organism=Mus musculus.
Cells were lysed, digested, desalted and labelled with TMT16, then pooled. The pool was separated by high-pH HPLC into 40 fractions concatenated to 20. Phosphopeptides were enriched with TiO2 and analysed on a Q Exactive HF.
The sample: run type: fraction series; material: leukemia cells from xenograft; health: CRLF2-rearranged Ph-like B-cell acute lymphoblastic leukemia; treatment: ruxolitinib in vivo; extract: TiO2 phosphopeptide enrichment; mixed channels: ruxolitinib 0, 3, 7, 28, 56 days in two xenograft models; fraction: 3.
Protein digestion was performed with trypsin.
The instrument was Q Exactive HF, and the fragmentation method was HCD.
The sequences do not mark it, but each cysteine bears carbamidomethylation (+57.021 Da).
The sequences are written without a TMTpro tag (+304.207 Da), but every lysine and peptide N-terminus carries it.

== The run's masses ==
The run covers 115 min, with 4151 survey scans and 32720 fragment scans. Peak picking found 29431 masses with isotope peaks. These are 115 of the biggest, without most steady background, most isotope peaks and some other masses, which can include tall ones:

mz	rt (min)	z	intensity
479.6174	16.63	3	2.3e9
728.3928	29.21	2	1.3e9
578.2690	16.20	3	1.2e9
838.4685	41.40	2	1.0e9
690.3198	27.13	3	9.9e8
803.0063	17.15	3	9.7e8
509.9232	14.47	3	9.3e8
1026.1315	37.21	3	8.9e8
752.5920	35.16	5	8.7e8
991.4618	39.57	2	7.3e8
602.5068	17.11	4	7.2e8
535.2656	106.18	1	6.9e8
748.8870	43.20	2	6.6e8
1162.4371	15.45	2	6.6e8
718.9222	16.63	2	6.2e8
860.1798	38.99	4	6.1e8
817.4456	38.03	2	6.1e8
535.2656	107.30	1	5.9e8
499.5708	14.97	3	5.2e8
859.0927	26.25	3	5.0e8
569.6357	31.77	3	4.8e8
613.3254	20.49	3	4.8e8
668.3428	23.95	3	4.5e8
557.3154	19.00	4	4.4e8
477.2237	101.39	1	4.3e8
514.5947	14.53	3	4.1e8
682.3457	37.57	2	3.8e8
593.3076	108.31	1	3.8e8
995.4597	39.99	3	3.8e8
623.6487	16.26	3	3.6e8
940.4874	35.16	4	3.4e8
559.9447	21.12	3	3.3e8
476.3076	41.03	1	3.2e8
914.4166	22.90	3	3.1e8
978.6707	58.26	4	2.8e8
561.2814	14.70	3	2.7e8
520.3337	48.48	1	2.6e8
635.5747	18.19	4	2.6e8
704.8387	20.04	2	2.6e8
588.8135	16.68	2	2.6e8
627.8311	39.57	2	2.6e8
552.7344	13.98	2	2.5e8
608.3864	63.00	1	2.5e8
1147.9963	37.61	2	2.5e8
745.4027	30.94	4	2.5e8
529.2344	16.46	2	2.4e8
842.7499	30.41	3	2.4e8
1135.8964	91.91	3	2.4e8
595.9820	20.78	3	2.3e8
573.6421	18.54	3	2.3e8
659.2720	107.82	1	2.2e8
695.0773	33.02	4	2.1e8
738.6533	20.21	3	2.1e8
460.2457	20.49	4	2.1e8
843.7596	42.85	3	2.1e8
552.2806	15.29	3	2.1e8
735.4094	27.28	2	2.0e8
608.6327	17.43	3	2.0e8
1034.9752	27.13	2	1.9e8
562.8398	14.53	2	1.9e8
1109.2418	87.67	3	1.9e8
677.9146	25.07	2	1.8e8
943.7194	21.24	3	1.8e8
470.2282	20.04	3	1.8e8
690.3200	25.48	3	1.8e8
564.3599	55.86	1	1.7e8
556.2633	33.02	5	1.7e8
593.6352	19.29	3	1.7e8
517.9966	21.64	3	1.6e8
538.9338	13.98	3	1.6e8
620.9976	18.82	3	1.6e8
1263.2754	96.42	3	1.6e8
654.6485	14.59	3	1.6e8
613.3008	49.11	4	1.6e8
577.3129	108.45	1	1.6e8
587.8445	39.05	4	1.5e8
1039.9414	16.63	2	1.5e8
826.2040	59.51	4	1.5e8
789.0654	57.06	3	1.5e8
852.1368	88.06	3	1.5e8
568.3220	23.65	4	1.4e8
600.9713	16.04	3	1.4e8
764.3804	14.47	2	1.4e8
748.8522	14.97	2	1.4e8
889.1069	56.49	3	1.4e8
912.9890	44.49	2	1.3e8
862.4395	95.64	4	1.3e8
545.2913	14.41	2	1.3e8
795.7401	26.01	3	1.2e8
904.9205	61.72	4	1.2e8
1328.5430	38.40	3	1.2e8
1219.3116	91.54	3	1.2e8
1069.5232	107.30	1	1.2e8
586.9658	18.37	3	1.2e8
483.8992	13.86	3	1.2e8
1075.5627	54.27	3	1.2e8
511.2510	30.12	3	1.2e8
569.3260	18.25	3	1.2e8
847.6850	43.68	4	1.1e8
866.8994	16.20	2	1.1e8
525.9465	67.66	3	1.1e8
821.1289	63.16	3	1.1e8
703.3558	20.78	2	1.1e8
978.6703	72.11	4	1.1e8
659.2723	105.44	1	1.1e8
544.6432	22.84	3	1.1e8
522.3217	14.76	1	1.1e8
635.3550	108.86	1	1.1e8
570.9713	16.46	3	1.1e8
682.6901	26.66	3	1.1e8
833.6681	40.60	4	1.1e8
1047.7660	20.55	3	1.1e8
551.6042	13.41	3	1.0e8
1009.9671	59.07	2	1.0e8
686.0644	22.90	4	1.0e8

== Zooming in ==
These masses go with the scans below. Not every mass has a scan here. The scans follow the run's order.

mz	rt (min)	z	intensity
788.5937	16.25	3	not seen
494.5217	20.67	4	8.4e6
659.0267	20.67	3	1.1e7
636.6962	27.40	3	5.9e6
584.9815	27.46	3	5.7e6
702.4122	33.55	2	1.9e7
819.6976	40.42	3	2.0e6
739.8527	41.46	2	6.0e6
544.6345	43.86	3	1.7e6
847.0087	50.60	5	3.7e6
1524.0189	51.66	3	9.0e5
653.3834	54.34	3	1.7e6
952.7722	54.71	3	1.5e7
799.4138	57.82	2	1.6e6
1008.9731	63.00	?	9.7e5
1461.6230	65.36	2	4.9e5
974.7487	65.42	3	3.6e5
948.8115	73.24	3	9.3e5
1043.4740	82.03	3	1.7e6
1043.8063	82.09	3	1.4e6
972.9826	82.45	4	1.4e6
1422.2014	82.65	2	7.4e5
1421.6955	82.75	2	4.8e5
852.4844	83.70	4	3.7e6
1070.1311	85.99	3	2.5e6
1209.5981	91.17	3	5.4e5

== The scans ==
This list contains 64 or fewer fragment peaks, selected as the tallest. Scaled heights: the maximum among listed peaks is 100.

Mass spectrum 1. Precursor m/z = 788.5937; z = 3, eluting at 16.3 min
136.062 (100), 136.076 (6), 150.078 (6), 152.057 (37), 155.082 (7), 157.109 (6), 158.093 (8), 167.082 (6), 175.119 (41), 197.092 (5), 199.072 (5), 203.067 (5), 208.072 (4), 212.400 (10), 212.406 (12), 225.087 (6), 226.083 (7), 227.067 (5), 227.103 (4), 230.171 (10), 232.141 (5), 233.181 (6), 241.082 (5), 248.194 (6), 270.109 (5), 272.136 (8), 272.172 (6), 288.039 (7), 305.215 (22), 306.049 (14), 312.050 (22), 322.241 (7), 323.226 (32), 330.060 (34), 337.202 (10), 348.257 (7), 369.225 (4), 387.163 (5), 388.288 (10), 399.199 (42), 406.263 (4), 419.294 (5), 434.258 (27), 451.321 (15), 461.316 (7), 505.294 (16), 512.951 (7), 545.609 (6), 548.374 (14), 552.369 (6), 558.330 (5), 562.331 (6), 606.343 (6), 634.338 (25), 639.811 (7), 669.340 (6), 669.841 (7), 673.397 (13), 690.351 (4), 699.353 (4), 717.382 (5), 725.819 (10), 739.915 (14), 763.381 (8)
Call: no reliable match

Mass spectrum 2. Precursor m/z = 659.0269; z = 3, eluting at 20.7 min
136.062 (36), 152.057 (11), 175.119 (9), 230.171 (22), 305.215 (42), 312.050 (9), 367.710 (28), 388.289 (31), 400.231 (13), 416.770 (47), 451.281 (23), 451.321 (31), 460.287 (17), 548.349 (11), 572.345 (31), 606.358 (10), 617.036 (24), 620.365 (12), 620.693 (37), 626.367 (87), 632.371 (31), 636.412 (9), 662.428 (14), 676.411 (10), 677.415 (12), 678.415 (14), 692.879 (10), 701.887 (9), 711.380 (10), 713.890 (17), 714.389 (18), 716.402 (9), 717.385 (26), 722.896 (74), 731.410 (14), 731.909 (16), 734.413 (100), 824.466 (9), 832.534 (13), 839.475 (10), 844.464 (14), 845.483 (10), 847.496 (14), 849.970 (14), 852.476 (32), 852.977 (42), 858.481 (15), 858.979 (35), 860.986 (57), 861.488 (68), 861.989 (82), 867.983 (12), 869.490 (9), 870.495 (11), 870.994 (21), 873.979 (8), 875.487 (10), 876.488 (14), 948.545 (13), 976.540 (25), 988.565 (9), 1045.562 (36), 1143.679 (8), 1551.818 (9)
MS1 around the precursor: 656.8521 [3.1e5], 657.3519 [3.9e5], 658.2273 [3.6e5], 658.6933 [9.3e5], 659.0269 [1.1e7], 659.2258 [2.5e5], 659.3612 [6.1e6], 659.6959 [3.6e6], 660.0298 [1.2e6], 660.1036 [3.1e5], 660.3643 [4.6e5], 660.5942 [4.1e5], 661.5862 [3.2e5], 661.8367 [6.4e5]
Call: SRADLES[Phospho]PQRK
Confidence: confident, 99%
Peak labels:
305.215 intact tag
367.710 b(4)++
416.770 y(4)++
451.281 y(5)-H3PO4++
451.321 y(1)
548.349 b(2)
572.345 y(7)-H3PO4++
626.367 p-H3PO4+++
713.890 b(10)-H3PO4++
714.389 b(10)-H3PO4++ isotope
716.402 b(4)-H2O
717.385 b(4)-NH3
734.413 b(4)
832.534 y(4)
847.496 b(5)
948.545 a(6)
976.540 b(6)
1045.562 b(7)-H3PO4
1143.679 y(7)-H3PO4

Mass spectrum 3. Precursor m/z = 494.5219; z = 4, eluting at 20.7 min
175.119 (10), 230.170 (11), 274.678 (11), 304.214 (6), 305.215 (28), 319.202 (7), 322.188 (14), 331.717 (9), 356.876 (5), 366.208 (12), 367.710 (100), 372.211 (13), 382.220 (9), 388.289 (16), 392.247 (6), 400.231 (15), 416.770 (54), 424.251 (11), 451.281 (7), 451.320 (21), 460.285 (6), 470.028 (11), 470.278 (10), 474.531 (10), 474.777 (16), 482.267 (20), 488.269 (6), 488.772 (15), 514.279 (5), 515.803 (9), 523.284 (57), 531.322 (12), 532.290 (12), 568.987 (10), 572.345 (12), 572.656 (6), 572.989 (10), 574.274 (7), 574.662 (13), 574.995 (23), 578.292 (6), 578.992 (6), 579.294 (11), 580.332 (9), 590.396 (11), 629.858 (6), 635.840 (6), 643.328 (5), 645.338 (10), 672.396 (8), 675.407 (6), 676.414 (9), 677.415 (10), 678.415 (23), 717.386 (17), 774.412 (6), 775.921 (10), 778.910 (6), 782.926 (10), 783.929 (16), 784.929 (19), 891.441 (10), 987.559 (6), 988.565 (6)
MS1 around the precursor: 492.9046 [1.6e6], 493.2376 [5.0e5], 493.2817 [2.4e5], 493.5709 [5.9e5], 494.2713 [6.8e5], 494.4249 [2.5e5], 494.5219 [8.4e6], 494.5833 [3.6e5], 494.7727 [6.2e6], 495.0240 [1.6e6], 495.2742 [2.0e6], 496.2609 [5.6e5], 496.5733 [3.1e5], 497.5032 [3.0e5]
Same neutral mass as scan 2, at another charge and at about the same time. Recurring here: scan 2's b(4)++, y(1) and y(4)++.
Call: SRADLES[Phospho]PQRK
Confidence: confident, 99%
Peak labels:
274.678 b(2)++
304.214 y(2)++
305.215 intact tag
367.710 b(4)++
382.220 int(PQR)
392.247 b(1)
416.770 y(4)++
424.251 b(5)++
451.281 y(5)-H3PO4++
451.320 y(1)
470.028 p-H3PO4++++
470.278 p-H3PO4++++ isotope
488.772 b(6)++
515.803 y(6)-H3PO4++
523.284 b(7)-H3PO4++
531.322 b(2)-NH3
572.345 y(7)-H3PO4++
590.396 y(2)-NH3
629.858 y(8)-H3PO4++
635.840 b(9)-H3PO4++
717.386 b(4)-NH3

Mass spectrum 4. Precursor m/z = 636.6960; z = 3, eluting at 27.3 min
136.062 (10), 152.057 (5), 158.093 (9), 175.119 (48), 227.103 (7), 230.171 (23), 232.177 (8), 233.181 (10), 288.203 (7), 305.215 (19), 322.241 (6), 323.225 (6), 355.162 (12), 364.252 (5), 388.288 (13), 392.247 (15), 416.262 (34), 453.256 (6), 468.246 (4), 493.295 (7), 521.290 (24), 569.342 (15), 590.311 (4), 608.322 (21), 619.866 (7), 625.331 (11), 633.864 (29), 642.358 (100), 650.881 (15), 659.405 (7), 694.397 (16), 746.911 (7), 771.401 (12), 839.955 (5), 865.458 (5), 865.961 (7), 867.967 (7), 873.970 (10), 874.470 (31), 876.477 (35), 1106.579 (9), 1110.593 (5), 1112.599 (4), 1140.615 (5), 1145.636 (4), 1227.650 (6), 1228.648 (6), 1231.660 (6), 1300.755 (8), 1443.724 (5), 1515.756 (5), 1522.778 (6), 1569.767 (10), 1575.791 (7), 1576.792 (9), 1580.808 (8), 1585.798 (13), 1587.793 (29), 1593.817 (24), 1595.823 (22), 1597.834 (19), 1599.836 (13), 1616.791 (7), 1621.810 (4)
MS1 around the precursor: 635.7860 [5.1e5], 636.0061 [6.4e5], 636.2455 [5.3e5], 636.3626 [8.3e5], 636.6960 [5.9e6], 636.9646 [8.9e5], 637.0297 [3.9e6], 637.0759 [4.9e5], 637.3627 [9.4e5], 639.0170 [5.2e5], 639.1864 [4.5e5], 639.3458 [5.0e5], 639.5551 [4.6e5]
Call: SESPKEPEQLR
Confidence: confident, 99%
Peak labels:
158.093 y(1)-NH3
175.119 y(1)
227.103 int(EP)
288.203 y(2)
305.215 intact tag
355.162 int(PEQ)
364.252 a(1)
392.247 b(1)
416.262 y(3)
468.246 int(PEQL)
493.295 a(2)
521.290 b(2)
569.342 b(5)++
590.311 b(3)-H2O
608.322 b(3)
625.331 y(5)-NH3
633.864 b(6)++
642.358 y(5)
650.881 y(8)++
659.405 int(PKE)
694.397 y(9)++
746.911 b(8)++
771.401 y(6)
1300.755 y(8)

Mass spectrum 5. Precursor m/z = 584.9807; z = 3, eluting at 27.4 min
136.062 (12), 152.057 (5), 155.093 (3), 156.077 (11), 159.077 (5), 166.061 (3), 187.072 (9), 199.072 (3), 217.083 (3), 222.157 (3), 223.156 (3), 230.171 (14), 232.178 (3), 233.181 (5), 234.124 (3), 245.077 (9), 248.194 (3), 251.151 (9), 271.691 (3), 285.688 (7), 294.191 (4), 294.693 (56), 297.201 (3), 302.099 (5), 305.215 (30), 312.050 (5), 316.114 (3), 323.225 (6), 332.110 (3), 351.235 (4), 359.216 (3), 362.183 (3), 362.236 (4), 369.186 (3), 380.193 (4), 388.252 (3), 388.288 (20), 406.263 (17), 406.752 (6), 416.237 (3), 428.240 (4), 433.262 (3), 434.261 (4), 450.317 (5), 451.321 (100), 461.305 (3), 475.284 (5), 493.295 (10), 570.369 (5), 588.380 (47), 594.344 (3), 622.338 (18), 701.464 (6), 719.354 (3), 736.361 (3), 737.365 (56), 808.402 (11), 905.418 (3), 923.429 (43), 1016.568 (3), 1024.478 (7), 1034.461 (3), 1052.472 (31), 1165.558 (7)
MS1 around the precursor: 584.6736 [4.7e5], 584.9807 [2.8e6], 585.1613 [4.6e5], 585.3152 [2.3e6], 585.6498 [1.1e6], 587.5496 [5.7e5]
Call: TSEDADELHK
Confidence: confident, 99%
Peak labels:
159.077 int(DA-CO)
187.072 int(DA)
199.072 int(SE-H2O)
217.083 int(SE)
223.156 int(LH-CO)
245.077 int(ED)
251.151 int(LH)
294.693 y(2)++
302.099 int(DAD)
305.215 intact tag
316.114 int(EDA)
332.110 int(SED)
351.235 y(3)++
362.183 int(ELH-H2O)
380.193 int(ELH)
406.263 b(1)
406.752 y(4)-H2O++
451.321 y(1)
475.284 b(2)-H2O
493.295 b(2)
570.369 y(2)-H2O
588.380 y(2)
594.344 a(3)
622.338 b(3)
701.464 y(3)
719.354 b(4)-H2O
737.365 b(4)
808.402 b(5)
905.418 b(6)-H2O
923.429 b(6)
1016.568 y(6)
1024.478 a(7)
1034.461 b(7)-H2O
1052.472 b(7)
1165.558 b(8)

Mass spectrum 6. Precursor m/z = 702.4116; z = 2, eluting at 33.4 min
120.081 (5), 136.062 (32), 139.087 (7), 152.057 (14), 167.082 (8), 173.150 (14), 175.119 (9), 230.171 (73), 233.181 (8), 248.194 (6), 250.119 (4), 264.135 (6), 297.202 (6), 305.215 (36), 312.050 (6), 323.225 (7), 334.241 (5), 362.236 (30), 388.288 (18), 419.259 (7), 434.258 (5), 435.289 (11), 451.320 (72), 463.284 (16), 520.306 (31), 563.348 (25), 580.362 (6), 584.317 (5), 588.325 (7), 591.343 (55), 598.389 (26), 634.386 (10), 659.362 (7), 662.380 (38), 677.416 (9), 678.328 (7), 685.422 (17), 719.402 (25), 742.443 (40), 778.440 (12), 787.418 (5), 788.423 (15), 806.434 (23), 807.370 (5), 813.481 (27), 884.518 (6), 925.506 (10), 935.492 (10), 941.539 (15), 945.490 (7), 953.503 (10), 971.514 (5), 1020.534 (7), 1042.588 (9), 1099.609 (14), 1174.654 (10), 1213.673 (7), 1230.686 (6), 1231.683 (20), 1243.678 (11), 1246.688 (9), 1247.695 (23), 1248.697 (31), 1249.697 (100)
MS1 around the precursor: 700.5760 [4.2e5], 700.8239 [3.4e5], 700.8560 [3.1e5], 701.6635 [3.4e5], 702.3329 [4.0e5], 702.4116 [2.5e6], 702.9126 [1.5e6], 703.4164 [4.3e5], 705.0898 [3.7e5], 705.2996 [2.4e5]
Call: GTGAAGSFK
Confidence: confident, 99%
Peak labels:
120.081 immonium F
305.215 intact tag
334.241 a(1)
362.236 b(1)
435.289 a(2)
451.320 y(1)
463.284 b(2)
520.306 b(3)
563.348 a(4)
591.343 b(4)
598.389 y(2)
634.386 a(5)
662.380 b(5)
685.422 y(3)
719.402 b(6)
742.443 y(4)
778.440 a(7)
788.423 b(7)-H2O
806.434 b(7)
813.481 y(5)
884.518 y(6)
925.506 a(8)
935.492 b(8)-H2O
941.539 y(7)
953.503 b(8)
1042.588 y(8)

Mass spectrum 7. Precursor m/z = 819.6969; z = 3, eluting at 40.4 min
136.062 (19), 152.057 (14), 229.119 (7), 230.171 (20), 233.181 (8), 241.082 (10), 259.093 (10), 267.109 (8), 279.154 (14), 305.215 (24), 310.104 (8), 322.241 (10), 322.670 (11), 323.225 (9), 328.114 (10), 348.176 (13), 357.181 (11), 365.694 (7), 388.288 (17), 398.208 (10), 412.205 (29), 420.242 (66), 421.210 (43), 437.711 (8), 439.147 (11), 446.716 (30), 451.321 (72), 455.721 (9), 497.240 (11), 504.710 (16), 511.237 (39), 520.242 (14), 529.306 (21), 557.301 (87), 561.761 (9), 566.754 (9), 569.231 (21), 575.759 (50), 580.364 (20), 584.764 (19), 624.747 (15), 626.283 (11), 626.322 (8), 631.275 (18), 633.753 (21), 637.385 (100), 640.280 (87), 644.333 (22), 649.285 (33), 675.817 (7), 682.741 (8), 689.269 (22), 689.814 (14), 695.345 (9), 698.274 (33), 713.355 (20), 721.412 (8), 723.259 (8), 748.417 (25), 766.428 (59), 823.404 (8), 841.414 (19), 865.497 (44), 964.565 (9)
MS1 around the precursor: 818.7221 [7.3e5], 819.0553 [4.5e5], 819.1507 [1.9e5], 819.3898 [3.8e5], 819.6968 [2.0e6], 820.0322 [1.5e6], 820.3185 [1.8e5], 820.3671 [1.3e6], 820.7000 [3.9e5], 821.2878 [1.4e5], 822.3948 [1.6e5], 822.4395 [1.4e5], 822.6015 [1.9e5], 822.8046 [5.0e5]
Call: DHSS[Phospho]QS[Phospho]EEEVVEGEK
Confidence: confident, 99%
Peak labels:
229.119 int(EV)
241.082 int(EE-H2O)
259.093 int(EE)
279.154 b(2)++
305.215 intact tag
322.670 b(3)++
357.181 b(4)-H3PO4++
420.242 b(1)
421.210 b(5)-H3PO4++
451.321 y(1)
504.710 b(6)-H3PO4++
529.306 a(2)
557.301 b(2)
569.231 b(7)-H3PO4++
580.364 y(2)
626.322 b(3)-H2O
633.753 b(8)-H3PO4++
637.385 y(3)
644.333 b(3)
682.741 b(8)++
698.274 b(9)-H3PO4++
713.355 b(4)-H3PO4
748.417 y(4)-H2O
766.428 y(4)
841.414 b(5)-H3PO4
865.497 y(5)
964.565 y(6)

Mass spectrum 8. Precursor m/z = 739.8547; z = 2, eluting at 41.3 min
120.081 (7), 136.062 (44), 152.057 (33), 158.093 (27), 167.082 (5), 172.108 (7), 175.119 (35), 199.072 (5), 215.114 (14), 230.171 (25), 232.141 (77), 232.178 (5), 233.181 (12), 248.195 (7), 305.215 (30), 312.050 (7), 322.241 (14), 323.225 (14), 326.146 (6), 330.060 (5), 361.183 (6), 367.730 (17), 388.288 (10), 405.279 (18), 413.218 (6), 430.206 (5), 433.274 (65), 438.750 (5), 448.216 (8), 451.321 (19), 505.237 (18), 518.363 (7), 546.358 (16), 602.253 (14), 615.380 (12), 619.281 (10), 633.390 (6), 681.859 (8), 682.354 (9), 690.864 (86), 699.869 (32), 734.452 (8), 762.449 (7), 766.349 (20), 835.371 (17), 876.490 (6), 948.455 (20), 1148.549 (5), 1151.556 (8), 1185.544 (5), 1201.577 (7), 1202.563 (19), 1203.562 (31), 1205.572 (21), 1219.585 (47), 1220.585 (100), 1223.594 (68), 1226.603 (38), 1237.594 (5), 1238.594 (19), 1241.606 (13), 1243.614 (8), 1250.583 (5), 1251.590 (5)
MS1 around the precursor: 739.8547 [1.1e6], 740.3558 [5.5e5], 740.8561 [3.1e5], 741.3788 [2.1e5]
Call: QIS[Phospho]FNGSEGR
Confidence: confident, 99%
Peak labels:
120.081 immonium F
158.093 y(1)-NH3
175.119 y(1)
215.114 y(2)-NH3
232.141 y(2)
305.215 intact tag
361.183 y(3)
405.279 a(1)
430.206 y(4)-H2O
433.274 b(1)
448.216 y(4)
505.237 y(5)
518.363 a(2)
546.358 b(2)
602.253 y(6)-NH3
615.380 b(3)-H3PO4
619.281 y(6)
690.864 p-H3PO4++
762.449 b(4)-H3PO4
766.349 y(7)
835.371 y(8)-H3PO4
876.490 b(5)-H3PO4
948.455 y(9)-H3PO4

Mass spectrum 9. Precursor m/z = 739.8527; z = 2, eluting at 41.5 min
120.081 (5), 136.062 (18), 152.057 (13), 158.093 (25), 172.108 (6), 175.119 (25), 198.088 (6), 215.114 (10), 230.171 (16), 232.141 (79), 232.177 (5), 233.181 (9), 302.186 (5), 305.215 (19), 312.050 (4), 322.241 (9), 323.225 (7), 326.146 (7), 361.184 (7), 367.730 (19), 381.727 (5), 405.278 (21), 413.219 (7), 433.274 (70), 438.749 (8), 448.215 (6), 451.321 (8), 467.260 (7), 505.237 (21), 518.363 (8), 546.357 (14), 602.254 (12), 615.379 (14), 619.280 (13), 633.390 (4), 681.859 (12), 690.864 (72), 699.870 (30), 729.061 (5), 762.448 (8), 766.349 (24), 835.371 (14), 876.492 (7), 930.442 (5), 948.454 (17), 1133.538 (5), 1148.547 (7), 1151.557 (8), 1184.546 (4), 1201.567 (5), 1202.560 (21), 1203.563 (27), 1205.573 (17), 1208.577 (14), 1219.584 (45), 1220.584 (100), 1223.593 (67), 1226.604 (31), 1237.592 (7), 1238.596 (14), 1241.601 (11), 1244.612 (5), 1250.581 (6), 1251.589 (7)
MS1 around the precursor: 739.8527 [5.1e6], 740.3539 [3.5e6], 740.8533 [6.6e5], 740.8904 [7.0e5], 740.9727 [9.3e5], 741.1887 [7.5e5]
Same precursor as scan 8 and at about the same time. The peaks in common include scan 8's b(2), y(1), y(2), y(3), y(4), y(5), y(6) and y(7).
Call: QIS[Phospho]FNGSEGR
Confidence: confident, 99%
Peak labels:
120.081 immonium F
158.093 y(1)-NH3
175.119 y(1)
215.114 y(2)-NH3
232.141 y(2)
305.215 intact tag
361.184 y(3)
405.278 a(1)
433.274 b(1)
448.215 y(4)
505.237 y(5)
518.363 a(2)
546.357 b(2)
602.254 y(6)-NH3
615.379 b(3)-H3PO4
619.280 y(6)
690.864 p-H3PO4++
762.448 b(4)-H3PO4
766.349 y(7)
835.371 y(8)-H3PO4
876.492 b(5)-H3PO4
948.454 y(9)-H3PO4

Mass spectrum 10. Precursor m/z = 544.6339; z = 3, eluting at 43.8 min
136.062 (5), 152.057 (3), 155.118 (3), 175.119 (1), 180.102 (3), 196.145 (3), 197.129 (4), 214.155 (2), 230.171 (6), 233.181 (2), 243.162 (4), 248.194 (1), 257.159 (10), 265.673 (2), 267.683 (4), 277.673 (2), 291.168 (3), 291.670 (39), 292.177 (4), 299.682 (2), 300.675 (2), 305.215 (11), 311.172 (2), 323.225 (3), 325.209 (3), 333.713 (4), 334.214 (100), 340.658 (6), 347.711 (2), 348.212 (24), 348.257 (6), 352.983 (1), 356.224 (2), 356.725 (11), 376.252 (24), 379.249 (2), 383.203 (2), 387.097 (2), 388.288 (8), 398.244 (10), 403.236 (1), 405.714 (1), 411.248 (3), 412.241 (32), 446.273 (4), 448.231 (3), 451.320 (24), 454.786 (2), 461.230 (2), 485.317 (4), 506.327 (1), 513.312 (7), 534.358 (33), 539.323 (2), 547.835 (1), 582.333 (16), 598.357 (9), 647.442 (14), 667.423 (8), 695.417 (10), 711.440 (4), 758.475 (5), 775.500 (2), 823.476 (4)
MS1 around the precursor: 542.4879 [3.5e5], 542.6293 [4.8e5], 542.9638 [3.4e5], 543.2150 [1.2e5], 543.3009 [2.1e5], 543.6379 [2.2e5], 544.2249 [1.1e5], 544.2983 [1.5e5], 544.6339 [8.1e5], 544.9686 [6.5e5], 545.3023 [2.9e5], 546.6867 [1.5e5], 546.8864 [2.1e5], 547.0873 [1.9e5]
Call: AHS[Phospho]IQIM[Oxidation]K
Confidence: confident, 99%
Peak labels:
257.159 b(2)++
267.683 y(2)-CH4SO++
291.168 y(2)-NH3++
291.670 b(3)-H3PO4++
299.682 y(2)++
305.215 intact tag
340.658 b(3)++
347.711 y(3)-NH3++
348.212 b(4)-H3PO4++
348.257 a(1)
356.224 y(3)++
376.252 b(1)
412.241 b(5)-H3PO4++
451.320 y(1)
461.230 b(5)++
485.317 a(2)
513.312 b(2)
534.358 y(2)-CH4SO
582.333 b(3)-H3PO4
598.357 y(2)
647.442 y(3)-CH4SO
695.417 b(4)-H3PO4
711.440 y(3)
775.500 y(4)-CH4SO
823.476 b(5)-H3PO4

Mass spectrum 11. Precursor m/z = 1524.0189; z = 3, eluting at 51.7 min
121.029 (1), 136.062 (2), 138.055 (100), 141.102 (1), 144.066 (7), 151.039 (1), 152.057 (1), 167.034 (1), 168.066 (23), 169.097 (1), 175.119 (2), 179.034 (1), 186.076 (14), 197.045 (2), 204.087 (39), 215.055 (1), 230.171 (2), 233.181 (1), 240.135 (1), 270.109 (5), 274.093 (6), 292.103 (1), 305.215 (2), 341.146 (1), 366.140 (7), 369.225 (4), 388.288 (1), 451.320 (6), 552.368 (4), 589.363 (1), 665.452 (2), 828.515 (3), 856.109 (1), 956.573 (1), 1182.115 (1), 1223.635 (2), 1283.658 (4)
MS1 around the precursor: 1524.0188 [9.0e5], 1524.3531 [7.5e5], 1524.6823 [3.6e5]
Call: GNITEYQCHQYITK plus an N-glycan near 2206 Da; its composition is open, taking the precursor as the M+1 isotope peak
Confidence: fairly confident, 90%
Peak labels:
138.055 HexNAc fragment oxonium
144.066 HexNAc fragment oxonium
168.066 HexNAc-2H2O oxonium
186.076 HexNAc-H2O oxonium
204.087 HexNAc oxonium
274.093 NeuAc-H2O oxonium
292.103 NeuAc oxonium
305.215 intact tag
366.140 HexHexNAc oxonium
451.320 y(1)
552.368 y(2)
589.363 b(3)
665.452 y(3)
828.515 y(4)
856.109 Y1+++
956.573 y(5)
1182.115 Y0++
1283.658 Y1++

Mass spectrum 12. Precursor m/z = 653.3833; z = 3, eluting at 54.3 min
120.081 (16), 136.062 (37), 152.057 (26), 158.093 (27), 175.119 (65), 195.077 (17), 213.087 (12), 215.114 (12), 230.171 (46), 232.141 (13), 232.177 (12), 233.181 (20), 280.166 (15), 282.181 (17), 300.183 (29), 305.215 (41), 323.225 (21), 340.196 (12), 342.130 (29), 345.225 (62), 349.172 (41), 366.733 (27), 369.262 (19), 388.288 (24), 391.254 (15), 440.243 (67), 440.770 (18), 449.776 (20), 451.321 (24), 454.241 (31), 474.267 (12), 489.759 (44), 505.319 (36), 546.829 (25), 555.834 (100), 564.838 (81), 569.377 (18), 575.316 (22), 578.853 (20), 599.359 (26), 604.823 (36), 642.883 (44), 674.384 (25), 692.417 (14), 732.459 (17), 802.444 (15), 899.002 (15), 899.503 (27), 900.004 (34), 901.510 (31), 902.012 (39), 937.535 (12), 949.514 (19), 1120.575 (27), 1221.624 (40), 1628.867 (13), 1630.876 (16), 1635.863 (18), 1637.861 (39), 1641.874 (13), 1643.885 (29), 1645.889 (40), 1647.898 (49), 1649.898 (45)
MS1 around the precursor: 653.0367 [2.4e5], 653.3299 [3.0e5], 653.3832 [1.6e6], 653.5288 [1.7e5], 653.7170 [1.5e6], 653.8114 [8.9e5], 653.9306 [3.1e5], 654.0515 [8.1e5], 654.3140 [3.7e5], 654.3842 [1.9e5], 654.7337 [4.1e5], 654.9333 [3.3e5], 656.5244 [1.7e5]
Call: KTGNFQVTELGR
Confidence: confident, 99%
Peak labels:
120.081 immonium F
158.093 y(1)-NH3
175.119 y(1)
215.114 y(2)-NH3
232.141 y(2)
305.215 intact tag
345.225 y(3)
369.262 b(1)++
474.267 y(4)
505.319 b(4)++
575.316 y(5)
578.853 b(5)++
642.883 b(6)++
674.384 y(6)
692.417 b(7)++
802.444 y(7)
949.514 y(8)
1120.575 y(10)
1221.624 y(11)

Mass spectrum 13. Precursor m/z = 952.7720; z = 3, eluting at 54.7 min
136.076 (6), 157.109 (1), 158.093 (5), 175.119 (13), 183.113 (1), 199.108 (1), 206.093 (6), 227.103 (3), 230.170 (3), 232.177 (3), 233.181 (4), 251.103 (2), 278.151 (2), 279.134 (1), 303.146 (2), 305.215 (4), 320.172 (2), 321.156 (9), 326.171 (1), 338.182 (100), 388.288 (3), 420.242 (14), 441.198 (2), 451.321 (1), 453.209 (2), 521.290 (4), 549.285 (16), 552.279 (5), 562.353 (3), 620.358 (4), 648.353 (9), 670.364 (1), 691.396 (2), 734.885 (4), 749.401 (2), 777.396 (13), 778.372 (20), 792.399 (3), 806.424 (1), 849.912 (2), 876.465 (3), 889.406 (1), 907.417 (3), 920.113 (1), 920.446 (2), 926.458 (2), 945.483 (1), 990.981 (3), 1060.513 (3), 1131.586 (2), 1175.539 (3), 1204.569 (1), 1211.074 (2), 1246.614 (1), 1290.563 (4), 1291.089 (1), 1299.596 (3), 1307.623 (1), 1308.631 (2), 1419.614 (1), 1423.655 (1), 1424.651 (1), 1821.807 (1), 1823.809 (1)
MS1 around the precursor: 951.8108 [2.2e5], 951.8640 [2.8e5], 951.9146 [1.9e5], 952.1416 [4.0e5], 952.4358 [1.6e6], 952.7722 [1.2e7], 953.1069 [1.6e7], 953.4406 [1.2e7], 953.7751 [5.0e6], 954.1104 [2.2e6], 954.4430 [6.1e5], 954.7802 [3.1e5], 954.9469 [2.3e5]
Call: DEVEVS[Phospho]DDDEKEPEVDYR
Confidence: confident, 99%
Peak labels:
136.076 immonium Y
157.109 y(1)-H2O
158.093 y(1)-NH3
175.119 y(1)
199.108 int(EP-CO)
227.103 int(EP)
305.215 intact tag
320.172 y(2)-H2O
321.156 y(2)-NH3
326.171 int(PEV)
338.182 y(2)
420.242 b(1)
441.198 int(PEVD)
453.209 y(3)
521.290 a(2)
549.285 b(2)
552.279 y(4)
562.353 int(EK)
620.358 a(3)
648.353 b(3)
670.364 y(8)++
691.396 int(EKE)
734.885 y(9)++
749.401 a(4)
777.396 b(4)
778.372 y(6)
792.399 y(10)++
806.424 int(DEKE)
849.912 y(11)++
876.465 b(5)
889.406 y(7)-H2O
907.417 y(7)
920.113 p-H3PO4+++
920.446 p-H3PO4+++ isotope
926.458 b(11)-H3PO4++
945.483 b(6)-H3PO4
990.981 b(12)-H3PO4++
1060.513 b(7)-H3PO4
1175.539 b(8)-H3PO4
1211.074 b(16)-H3PO4++
1290.563 b(9)-H3PO4
1419.614 b(10)-H3PO4

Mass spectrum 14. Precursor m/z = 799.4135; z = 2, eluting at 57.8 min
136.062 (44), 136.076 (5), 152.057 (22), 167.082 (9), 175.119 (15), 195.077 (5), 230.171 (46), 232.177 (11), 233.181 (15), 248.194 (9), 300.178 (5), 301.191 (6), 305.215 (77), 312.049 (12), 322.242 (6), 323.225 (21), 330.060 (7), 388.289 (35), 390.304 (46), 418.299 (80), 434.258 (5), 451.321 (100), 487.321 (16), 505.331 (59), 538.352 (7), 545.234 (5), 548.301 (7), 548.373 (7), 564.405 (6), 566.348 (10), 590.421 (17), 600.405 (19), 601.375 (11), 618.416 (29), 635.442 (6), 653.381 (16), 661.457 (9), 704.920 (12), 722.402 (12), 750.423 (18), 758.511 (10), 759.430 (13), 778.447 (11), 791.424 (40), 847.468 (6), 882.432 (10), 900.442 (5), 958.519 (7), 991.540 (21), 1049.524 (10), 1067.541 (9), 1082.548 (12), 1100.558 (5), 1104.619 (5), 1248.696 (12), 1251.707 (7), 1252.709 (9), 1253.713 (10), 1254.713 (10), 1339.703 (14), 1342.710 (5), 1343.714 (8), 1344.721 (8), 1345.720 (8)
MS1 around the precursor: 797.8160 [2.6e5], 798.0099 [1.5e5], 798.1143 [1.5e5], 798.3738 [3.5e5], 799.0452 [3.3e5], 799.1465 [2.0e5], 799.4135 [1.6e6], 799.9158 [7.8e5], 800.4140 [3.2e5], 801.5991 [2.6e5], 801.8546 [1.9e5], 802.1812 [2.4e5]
Call: ISICS[Phospho]SDK
Confidence: confident, 98%
Peak labels:
305.215 intact tag
390.304 a(1)
418.299 b(1)
451.321 y(1)
487.321 b(2)-H2O
505.331 b(2)
566.348 y(2)
590.421 a(3)
600.405 b(3)-H2O
618.416 b(3)
653.381 y(3)
722.402 y(4)-H3PO4
750.423 p-H3PO4++
778.447 b(4)
847.468 b(5)-H3PO4
882.432 y(5)-H3PO4
1049.524 b(7)-H3PO4
1082.548 y(7)-H3PO4

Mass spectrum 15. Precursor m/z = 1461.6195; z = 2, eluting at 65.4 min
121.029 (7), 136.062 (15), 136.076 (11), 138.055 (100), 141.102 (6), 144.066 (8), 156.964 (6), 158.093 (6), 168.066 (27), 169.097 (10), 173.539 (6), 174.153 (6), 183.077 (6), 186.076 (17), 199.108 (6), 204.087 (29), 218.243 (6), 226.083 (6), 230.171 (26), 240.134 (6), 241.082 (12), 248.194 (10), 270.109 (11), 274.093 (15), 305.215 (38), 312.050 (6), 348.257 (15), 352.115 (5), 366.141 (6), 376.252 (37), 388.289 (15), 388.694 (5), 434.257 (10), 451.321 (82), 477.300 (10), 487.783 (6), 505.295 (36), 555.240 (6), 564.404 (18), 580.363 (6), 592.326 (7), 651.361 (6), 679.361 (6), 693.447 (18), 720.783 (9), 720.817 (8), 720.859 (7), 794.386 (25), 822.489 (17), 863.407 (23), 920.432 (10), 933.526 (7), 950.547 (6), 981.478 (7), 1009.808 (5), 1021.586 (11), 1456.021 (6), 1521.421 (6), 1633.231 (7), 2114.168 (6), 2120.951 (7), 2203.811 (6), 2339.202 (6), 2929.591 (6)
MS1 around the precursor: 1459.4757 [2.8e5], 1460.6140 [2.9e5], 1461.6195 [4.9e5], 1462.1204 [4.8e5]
Call: AESSDS[Phospho]GAES[Phospho]EEEEAQEELK
Confidence: confident, 99%
Peak labels:
305.215 intact tag
348.257 a(1)
376.252 b(1)
451.321 y(1)
477.300 a(2)
505.295 b(2)
564.404 y(2)
592.326 b(3)
651.361 a(4)
679.361 b(4)
693.447 y(3)
794.386 b(5)
822.489 y(4)
863.407 b(6)-H3PO4
920.432 b(7)-H3PO4
933.526 y(5)-NH3
950.547 y(5)
1021.586 y(6)

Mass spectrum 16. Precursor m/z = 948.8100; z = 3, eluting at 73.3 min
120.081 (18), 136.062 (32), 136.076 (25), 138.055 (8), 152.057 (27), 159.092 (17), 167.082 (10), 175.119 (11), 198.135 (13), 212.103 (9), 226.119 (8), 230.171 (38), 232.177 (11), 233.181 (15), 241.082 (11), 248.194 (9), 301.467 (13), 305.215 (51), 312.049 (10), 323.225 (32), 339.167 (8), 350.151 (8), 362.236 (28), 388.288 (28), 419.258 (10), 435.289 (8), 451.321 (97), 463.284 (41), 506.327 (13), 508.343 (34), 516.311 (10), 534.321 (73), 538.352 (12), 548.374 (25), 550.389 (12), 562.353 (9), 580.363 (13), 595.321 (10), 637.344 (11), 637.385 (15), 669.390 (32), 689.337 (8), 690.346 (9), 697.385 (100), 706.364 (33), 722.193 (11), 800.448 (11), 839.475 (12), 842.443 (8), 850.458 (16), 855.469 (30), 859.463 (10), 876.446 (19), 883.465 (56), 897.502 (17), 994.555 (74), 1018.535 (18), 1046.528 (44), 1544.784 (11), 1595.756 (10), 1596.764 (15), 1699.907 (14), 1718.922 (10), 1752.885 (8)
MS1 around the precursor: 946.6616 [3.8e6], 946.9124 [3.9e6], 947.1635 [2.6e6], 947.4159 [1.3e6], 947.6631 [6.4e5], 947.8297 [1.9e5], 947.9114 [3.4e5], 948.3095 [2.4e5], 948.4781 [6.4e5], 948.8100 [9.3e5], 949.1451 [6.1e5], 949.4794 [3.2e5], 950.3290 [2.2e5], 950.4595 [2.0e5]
Call: GTAYWYPPGSAARS[Phospho]PPYEGK selected as M+1
Confidence: fairly confident, 90%
Other possibilities: GTAYWYPPGS[Phospho]AARSPPYEGK selected as M+1 (doubtful, 10%)
Peak labels, taking the likeliest candidate:
136.076 immonium Y
159.092 immonium W
305.215 intact tag
339.167 int(PPGS)
350.151 int(YW)
362.236 b(1)
435.289 a(2)
451.321 y(1)
463.284 b(2)
506.327 a(3)
508.343 y(2)
516.311 b(3)-H2O
534.321 b(3)
637.385 y(3)
669.390 a(4)
697.385 b(4)
800.448 y(4)
850.458 y(14)-H3PO4++
855.469 a(5)
876.446 b(14)-H3PO4++
883.465 b(5)
897.502 y(5)
994.555 y(6)
1018.535 a(6)
1046.528 b(6)
1699.907 y(14)-H3PO4

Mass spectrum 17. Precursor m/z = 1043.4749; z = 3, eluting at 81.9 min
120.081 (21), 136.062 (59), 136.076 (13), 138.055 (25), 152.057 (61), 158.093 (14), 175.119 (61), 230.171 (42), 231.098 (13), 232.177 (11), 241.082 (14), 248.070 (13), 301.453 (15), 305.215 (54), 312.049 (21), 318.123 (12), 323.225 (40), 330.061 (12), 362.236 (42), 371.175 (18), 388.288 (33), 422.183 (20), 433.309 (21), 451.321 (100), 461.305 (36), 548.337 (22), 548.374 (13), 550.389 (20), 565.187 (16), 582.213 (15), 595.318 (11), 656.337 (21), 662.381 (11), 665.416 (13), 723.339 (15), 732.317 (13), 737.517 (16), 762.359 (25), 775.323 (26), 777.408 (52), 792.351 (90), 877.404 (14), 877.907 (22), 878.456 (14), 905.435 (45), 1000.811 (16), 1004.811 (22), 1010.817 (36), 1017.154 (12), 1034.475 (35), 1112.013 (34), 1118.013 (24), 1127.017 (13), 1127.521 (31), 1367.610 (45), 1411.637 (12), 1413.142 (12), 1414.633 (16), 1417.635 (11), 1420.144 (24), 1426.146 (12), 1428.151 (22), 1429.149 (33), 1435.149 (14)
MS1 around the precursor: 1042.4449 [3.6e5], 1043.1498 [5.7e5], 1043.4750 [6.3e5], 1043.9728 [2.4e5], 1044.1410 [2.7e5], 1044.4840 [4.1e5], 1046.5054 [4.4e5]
Call: GVSNDTS[Phospho]SLETERGFEELPLCSCR selected as M+1
Confidence: leaning, 70%
Other possibilities: GVSNDTSS[Phospho]LETERGFEELPLCSCR selected as M+1 (doubtful, 25%)
Peak labels, taking the likeliest candidate:
120.081 immonium F
158.093 y(1)-NH3
175.119 y(1)
231.098 int(ET)
248.070 int(CS)
305.215 intact tag
318.123 y(2)-NH3
362.236 b(1)
371.175 int(PLC)
422.183 y(3)
433.309 a(2)
461.305 b(2)
548.337 b(3)
565.187 y(4)-NH3
582.213 y(4)
662.381 b(4)
762.359 y(12)++
775.323 y(6)-NH3
777.408 b(5)
792.351 y(6)
877.404 y(14)++
877.907 y(14)++ isotope
878.456 b(6)
905.435 y(7)
1034.475 y(8)
1127.017 y(19)-H3PO4++
1127.521 y(19)-H3PO4++ isotope
1367.610 y(11)
1428.151 b(23)-H3PO4++

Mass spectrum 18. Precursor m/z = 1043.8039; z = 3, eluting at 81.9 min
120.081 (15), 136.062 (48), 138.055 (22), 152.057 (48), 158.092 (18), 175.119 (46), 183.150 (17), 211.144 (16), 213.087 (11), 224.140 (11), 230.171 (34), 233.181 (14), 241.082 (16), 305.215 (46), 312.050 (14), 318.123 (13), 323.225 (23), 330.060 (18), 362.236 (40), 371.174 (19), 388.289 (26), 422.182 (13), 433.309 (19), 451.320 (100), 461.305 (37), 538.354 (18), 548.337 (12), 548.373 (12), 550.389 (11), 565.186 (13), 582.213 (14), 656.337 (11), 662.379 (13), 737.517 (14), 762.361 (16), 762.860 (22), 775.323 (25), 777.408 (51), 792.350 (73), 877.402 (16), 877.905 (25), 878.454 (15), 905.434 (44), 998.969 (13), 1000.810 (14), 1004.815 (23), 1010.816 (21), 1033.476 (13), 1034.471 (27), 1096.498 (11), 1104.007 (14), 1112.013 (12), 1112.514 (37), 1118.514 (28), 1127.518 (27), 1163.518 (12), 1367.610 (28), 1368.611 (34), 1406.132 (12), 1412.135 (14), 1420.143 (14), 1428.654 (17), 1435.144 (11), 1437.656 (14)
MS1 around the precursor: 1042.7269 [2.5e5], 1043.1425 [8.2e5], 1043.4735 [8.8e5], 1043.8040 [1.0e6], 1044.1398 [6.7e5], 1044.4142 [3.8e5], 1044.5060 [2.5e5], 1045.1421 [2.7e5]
Call: GVSNDTS[Phospho]SLETERGFEELPLCSCR selected as M+2
Confidence: tentative, 60%
Other possibilities: GVSNDTSS[Phospho]LETERGFEELPLCSCR selected as M+2 (doubtful, 30%); another sequence or form (doubtful, 10%)
Peak labels, taking the likeliest candidate:
120.081 immonium F
158.092 y(1)-NH3
175.119 y(1)
305.215 intact tag
318.123 y(2)-NH3
362.236 b(1)
371.174 int(PLC)
422.182 y(3)
433.309 a(2)
461.305 b(2)
548.337 b(3)
565.186 y(4)-NH3
582.213 y(4)
662.379 b(4)
762.361 y(12)++
762.860 y(12)++ isotope
775.323 y(6)-NH3
777.408 b(5)
792.350 y(6)
877.402 y(14)++
877.905 y(14)++ isotope
878.454 b(6)
905.434 y(7)
1033.476 y(17)-NH3++
1034.471 y(8)
1163.518 y(9)
1367.610 y(11)
1368.611 y(11) isotope

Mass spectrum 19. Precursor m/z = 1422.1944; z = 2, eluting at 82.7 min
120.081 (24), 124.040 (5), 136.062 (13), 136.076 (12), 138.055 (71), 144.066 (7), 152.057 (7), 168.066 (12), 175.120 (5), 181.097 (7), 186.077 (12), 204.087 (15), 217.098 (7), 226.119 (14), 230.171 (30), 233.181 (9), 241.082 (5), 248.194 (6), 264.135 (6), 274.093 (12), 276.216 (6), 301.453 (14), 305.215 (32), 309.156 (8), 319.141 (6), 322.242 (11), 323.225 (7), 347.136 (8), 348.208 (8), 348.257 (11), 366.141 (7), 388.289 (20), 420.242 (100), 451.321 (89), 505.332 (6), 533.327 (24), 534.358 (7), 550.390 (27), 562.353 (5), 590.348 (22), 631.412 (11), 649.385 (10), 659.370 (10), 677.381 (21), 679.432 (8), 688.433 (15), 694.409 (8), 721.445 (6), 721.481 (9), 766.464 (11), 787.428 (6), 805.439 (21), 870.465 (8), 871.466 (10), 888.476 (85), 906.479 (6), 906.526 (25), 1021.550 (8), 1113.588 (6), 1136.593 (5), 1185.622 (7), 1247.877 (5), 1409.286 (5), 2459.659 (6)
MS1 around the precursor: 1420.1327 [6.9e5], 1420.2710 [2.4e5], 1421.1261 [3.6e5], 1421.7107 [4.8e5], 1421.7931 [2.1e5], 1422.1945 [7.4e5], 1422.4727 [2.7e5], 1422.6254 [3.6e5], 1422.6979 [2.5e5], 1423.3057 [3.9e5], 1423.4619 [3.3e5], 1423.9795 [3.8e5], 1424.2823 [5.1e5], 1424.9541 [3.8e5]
Call: DLGSQT[Phospho]PQALTFNDGM[Oxidation]SEVK selected as M+1
Confidence: leaning, 65%
Other possibilities: DLGSQTPQALT[Phospho]FNDGM[Oxidation]SEVK selected as M+1 (doubtful, 20%); DLGSQTPQALT[Phospho]FN[Deamidated]DGM[Oxidation]SEVK (doubtful, 5%)
Peak labels, taking the likeliest candidate:
120.081 immonium F
226.119 int(PQ)
305.215 intact tag
420.242 b(1)
451.321 y(1)
505.332 a(2)
533.327 b(2)
550.390 y(2)
562.353 a(3)
590.348 b(3)
649.385 a(4)
659.370 b(4)-H2O
677.381 b(4)
679.432 y(3)
766.464 y(4)
787.428 b(5)-H2O
805.439 b(5)
888.476 b(6)-H3PO4
906.526 y(6)-CH4SO
1021.550 y(7)-CH4SO
1113.588 b(8)-H3PO4

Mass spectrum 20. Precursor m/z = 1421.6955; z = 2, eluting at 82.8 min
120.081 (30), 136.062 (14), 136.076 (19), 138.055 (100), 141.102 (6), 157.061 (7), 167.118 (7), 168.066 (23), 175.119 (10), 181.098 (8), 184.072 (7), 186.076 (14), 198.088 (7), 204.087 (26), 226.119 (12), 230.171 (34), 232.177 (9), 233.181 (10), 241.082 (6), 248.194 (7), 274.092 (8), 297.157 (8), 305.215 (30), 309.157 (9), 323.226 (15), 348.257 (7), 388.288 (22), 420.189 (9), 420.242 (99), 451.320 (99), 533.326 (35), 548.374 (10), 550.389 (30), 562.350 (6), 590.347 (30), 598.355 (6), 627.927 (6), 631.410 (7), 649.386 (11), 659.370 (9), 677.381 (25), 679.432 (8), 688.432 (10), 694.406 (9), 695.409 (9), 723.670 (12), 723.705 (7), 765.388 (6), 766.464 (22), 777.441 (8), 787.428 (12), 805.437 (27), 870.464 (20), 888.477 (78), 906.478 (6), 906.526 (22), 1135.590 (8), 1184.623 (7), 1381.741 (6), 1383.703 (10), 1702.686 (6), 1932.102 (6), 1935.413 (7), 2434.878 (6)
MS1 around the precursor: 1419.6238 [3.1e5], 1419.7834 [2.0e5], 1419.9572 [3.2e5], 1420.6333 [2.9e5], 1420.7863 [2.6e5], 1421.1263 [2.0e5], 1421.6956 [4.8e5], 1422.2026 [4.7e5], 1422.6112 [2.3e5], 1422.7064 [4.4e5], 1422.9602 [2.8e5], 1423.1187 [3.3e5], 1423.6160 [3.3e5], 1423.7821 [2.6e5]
Call: DLGSQT[Phospho]PQALTFNDGM[Oxidation]SEVK
Confidence: fairly confident, 90%
Other possibilities: DLGSQTPQALT[Phospho]FNDGM[Oxidation]SEVK (doubtful, 10%)
Peak labels, taking the likeliest candidate:
120.081 immonium F
226.119 int(PQ)
297.157 int(PQA)
305.215 intact tag
420.242 b(1)
451.320 y(1)
533.326 b(2)
550.389 y(2)
562.350 a(3)
590.347 b(3)
649.386 a(4)
659.370 b(4)-H2O
677.381 b(4)
679.432 y(3)
766.464 y(4)
777.441 a(5)
787.428 b(5)-H2O
805.437 b(5)
888.477 b(6)-H3PO4
906.526 y(6)-CH4SO
1135.590 y(8)-CH4SO
1184.623 b(9)-H3PO4
1383.703 y(10)-CH4SO

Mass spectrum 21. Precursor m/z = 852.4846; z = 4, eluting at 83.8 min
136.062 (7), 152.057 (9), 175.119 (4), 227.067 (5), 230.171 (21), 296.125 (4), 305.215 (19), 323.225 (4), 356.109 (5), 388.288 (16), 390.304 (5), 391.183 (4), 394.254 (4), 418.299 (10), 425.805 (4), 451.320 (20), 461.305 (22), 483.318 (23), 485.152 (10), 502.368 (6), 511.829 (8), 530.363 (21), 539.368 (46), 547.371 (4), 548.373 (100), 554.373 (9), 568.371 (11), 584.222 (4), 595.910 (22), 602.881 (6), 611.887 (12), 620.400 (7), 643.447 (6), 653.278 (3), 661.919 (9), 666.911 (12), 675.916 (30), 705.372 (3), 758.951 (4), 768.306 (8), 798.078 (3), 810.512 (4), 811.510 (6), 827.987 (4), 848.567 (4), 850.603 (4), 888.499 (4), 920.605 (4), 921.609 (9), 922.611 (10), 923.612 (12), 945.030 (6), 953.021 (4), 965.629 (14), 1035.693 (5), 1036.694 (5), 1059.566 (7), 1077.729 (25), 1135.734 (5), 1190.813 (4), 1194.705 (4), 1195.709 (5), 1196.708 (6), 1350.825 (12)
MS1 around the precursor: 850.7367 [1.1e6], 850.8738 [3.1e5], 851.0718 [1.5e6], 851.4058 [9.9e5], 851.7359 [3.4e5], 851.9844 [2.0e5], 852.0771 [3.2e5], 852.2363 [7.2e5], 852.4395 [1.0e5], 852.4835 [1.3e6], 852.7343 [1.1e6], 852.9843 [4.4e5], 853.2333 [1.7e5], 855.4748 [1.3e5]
Call: LKN[Deamidated]GLSQPS[Phospho]EEEVDIPKPK selected as M+1
Confidence: leaning, 75%
Other possibilities: another sequence or form (doubtful, 25%)
Peak labels:
305.215 intact tag
390.304 a(1)
418.299 b(1)
425.805 b(2)++
451.320 y(1)
483.318 b(3)++
511.829 b(4)++
530.363 y(2)-H2O
539.368 y(4)++
548.373 y(2)
568.371 b(5)++
595.910 y(5)++
602.881 b(6)-H2O++
611.887 b(6)++
643.447 int(IPK)
666.911 b(7)-H2O++
675.916 b(7)++
758.951 b(9)-H3PO4++
850.603 b(2)
965.629 b(3)
1059.566 b(14)-H3PO4++
1077.729 y(4)
1135.734 b(5)
1190.813 y(5)
1350.825 b(7)

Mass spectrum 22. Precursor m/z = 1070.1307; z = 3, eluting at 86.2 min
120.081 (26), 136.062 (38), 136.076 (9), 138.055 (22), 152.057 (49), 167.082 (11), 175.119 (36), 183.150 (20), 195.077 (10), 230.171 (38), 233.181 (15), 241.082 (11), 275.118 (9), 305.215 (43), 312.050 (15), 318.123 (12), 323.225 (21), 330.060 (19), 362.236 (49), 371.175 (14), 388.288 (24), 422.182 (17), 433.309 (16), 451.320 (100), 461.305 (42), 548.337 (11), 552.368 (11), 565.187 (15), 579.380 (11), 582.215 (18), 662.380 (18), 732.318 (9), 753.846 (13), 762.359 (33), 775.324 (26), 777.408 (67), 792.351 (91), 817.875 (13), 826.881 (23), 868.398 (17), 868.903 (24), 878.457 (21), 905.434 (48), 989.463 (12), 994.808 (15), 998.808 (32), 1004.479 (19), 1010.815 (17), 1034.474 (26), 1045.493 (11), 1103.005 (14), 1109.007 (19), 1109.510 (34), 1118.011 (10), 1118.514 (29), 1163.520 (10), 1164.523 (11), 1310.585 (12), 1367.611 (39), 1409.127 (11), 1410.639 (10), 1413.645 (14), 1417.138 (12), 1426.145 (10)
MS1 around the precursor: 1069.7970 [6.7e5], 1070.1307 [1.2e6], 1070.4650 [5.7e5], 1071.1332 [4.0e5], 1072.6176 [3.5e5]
Call: GVSNDTSS[Phospho]LET[Phospho]ERGFEELPLCSCR selected as M+1
Confidence: tentative, 50%
Other possibilities: GVSNDTS[Phospho]SLET[Phospho]ERGFEELPLCSCR selected as M+1 (tentative, 50%)
Peak labels, taking the likeliest candidate:
120.081 immonium F
175.119 y(1)
305.215 intact tag
318.123 y(2)-NH3
362.236 b(1)
371.175 int(PLC)
422.182 y(3)
433.309 a(2)
461.305 b(2)
548.337 b(3)
565.187 y(4)-NH3
582.215 y(4)
662.380 b(4)
753.846 y(12)-NH3++
762.359 y(12)++
775.324 y(6)-NH3
777.408 b(5)
792.351 y(6)
817.875 y(13)-H2O++
826.881 y(13)++
868.398 y(14)-H3PO4++
868.903 y(14)-H3PO4++ isotope
878.457 b(6)
905.434 y(7)
989.463 y(16)-H3PO4++
1034.474 y(8)
1163.520 y(9)
1164.523 y(9) isotope
1310.585 y(10)
1367.611 y(11)

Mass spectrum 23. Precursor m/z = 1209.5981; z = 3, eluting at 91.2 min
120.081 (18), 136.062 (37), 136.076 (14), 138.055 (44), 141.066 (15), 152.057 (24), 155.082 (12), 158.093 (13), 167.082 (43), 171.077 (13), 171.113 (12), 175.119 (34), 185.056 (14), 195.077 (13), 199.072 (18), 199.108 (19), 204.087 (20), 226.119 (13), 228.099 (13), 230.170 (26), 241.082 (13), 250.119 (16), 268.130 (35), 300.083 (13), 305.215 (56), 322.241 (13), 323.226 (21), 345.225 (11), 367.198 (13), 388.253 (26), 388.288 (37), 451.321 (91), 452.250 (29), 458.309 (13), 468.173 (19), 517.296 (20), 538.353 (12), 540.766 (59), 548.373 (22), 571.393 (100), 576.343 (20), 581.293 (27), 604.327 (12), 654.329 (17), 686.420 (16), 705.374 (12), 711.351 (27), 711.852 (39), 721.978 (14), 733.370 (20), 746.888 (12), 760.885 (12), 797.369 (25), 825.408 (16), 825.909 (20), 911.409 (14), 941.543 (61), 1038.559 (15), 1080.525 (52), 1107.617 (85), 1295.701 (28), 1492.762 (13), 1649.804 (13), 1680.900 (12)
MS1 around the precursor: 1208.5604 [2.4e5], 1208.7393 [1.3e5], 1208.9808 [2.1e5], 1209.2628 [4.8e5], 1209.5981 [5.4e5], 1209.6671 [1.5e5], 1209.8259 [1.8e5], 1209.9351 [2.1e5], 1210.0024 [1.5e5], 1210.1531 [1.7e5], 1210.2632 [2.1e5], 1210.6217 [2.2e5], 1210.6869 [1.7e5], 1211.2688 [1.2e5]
Call: RDTSSNDINGGVEPTPSTVSTPS[Phospho]PSADLLGLR selected as M+2
Confidence: fairly confident, 85%
Other possibilities: another sequence or form (doubtful, 15%)
Peak labels:
158.093 y(1)-NH3
175.119 y(1)
305.215 intact tag
345.225 y(3)
458.309 y(4)
540.766 b(7)++
571.393 y(5)
576.343 b(2)
654.329 b(9)++
686.420 y(6)
711.351 b(11)++
711.852 b(11)++ isotope
760.885 b(12)++
825.408 b(13)++
825.909 b(13)++ isotope
941.543 y(9)
1080.525 b(7)
1107.617 y(11)-H3PO4
1295.701 y(13)-H3PO4
1649.804 b(13)

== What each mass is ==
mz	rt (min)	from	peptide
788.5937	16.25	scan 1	unassigned
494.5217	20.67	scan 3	SRADLES[Phospho]PQRK
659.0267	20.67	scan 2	SRADLES[Phospho]PQRK
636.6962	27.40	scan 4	SESPKEPEQLR
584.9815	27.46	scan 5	TSEDADELHK
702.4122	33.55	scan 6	GTGAAGSFK
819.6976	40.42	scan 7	DHSS[Phospho]QS[Phospho]EEEVVEGEK
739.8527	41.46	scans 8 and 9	QIS[Phospho]FNGSEGR
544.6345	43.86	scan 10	AHS[Phospho]IQIM[Oxidation]K
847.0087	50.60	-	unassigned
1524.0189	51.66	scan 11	GNITEYQCHQYITK carrying about 2206 Da of N-glycan of unsettled composition, taking the precursor as the M+1 isotope peak
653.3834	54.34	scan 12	KTGNFQVTELGR
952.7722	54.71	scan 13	DEVEVS[Phospho]DDDEKEPEVDYR
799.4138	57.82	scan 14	ISICS[Phospho]SDK
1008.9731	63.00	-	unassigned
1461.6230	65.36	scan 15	AESSDS[Phospho]GAES[Phospho]EEEEAQEELK
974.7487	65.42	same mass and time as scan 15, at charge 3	AESSDS[Phospho]GAES[Phospho]EEEEAQEELK
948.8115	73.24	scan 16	GTAYWYPPGSAARS[Phospho]PPYEGK selected as M+1 (site uncertain)
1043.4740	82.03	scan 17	GVSNDTS[Phospho]SLETERGFEELPLCSCR selected as M+1 (site uncertain)
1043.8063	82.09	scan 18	GVSNDTS[Phospho]SLETERGFEELPLCSCR selected as M+2 (site uncertain)
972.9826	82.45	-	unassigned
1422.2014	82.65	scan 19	DLGSQT[Phospho]PQALTFNDGM[Oxidation]SEVK selected as M+1 (modification uncertain)
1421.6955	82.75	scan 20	DLGSQT[Phospho]PQALTFNDGM[Oxidation]SEVK (site uncertain)
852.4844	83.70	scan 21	LKN[Deamidated]GLSQPS[Phospho]EEEVDIPKPK selected as M+1 (uncertain)
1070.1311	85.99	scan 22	GVSNDTSS[Phospho]LET[Phospho]ERGFEELPLCSCR selected as M+1 (site uncertain)
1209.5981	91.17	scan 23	RDTSSNDINGGVEPTPSTVSTPS[Phospho]PSADLLGLR selected as M+2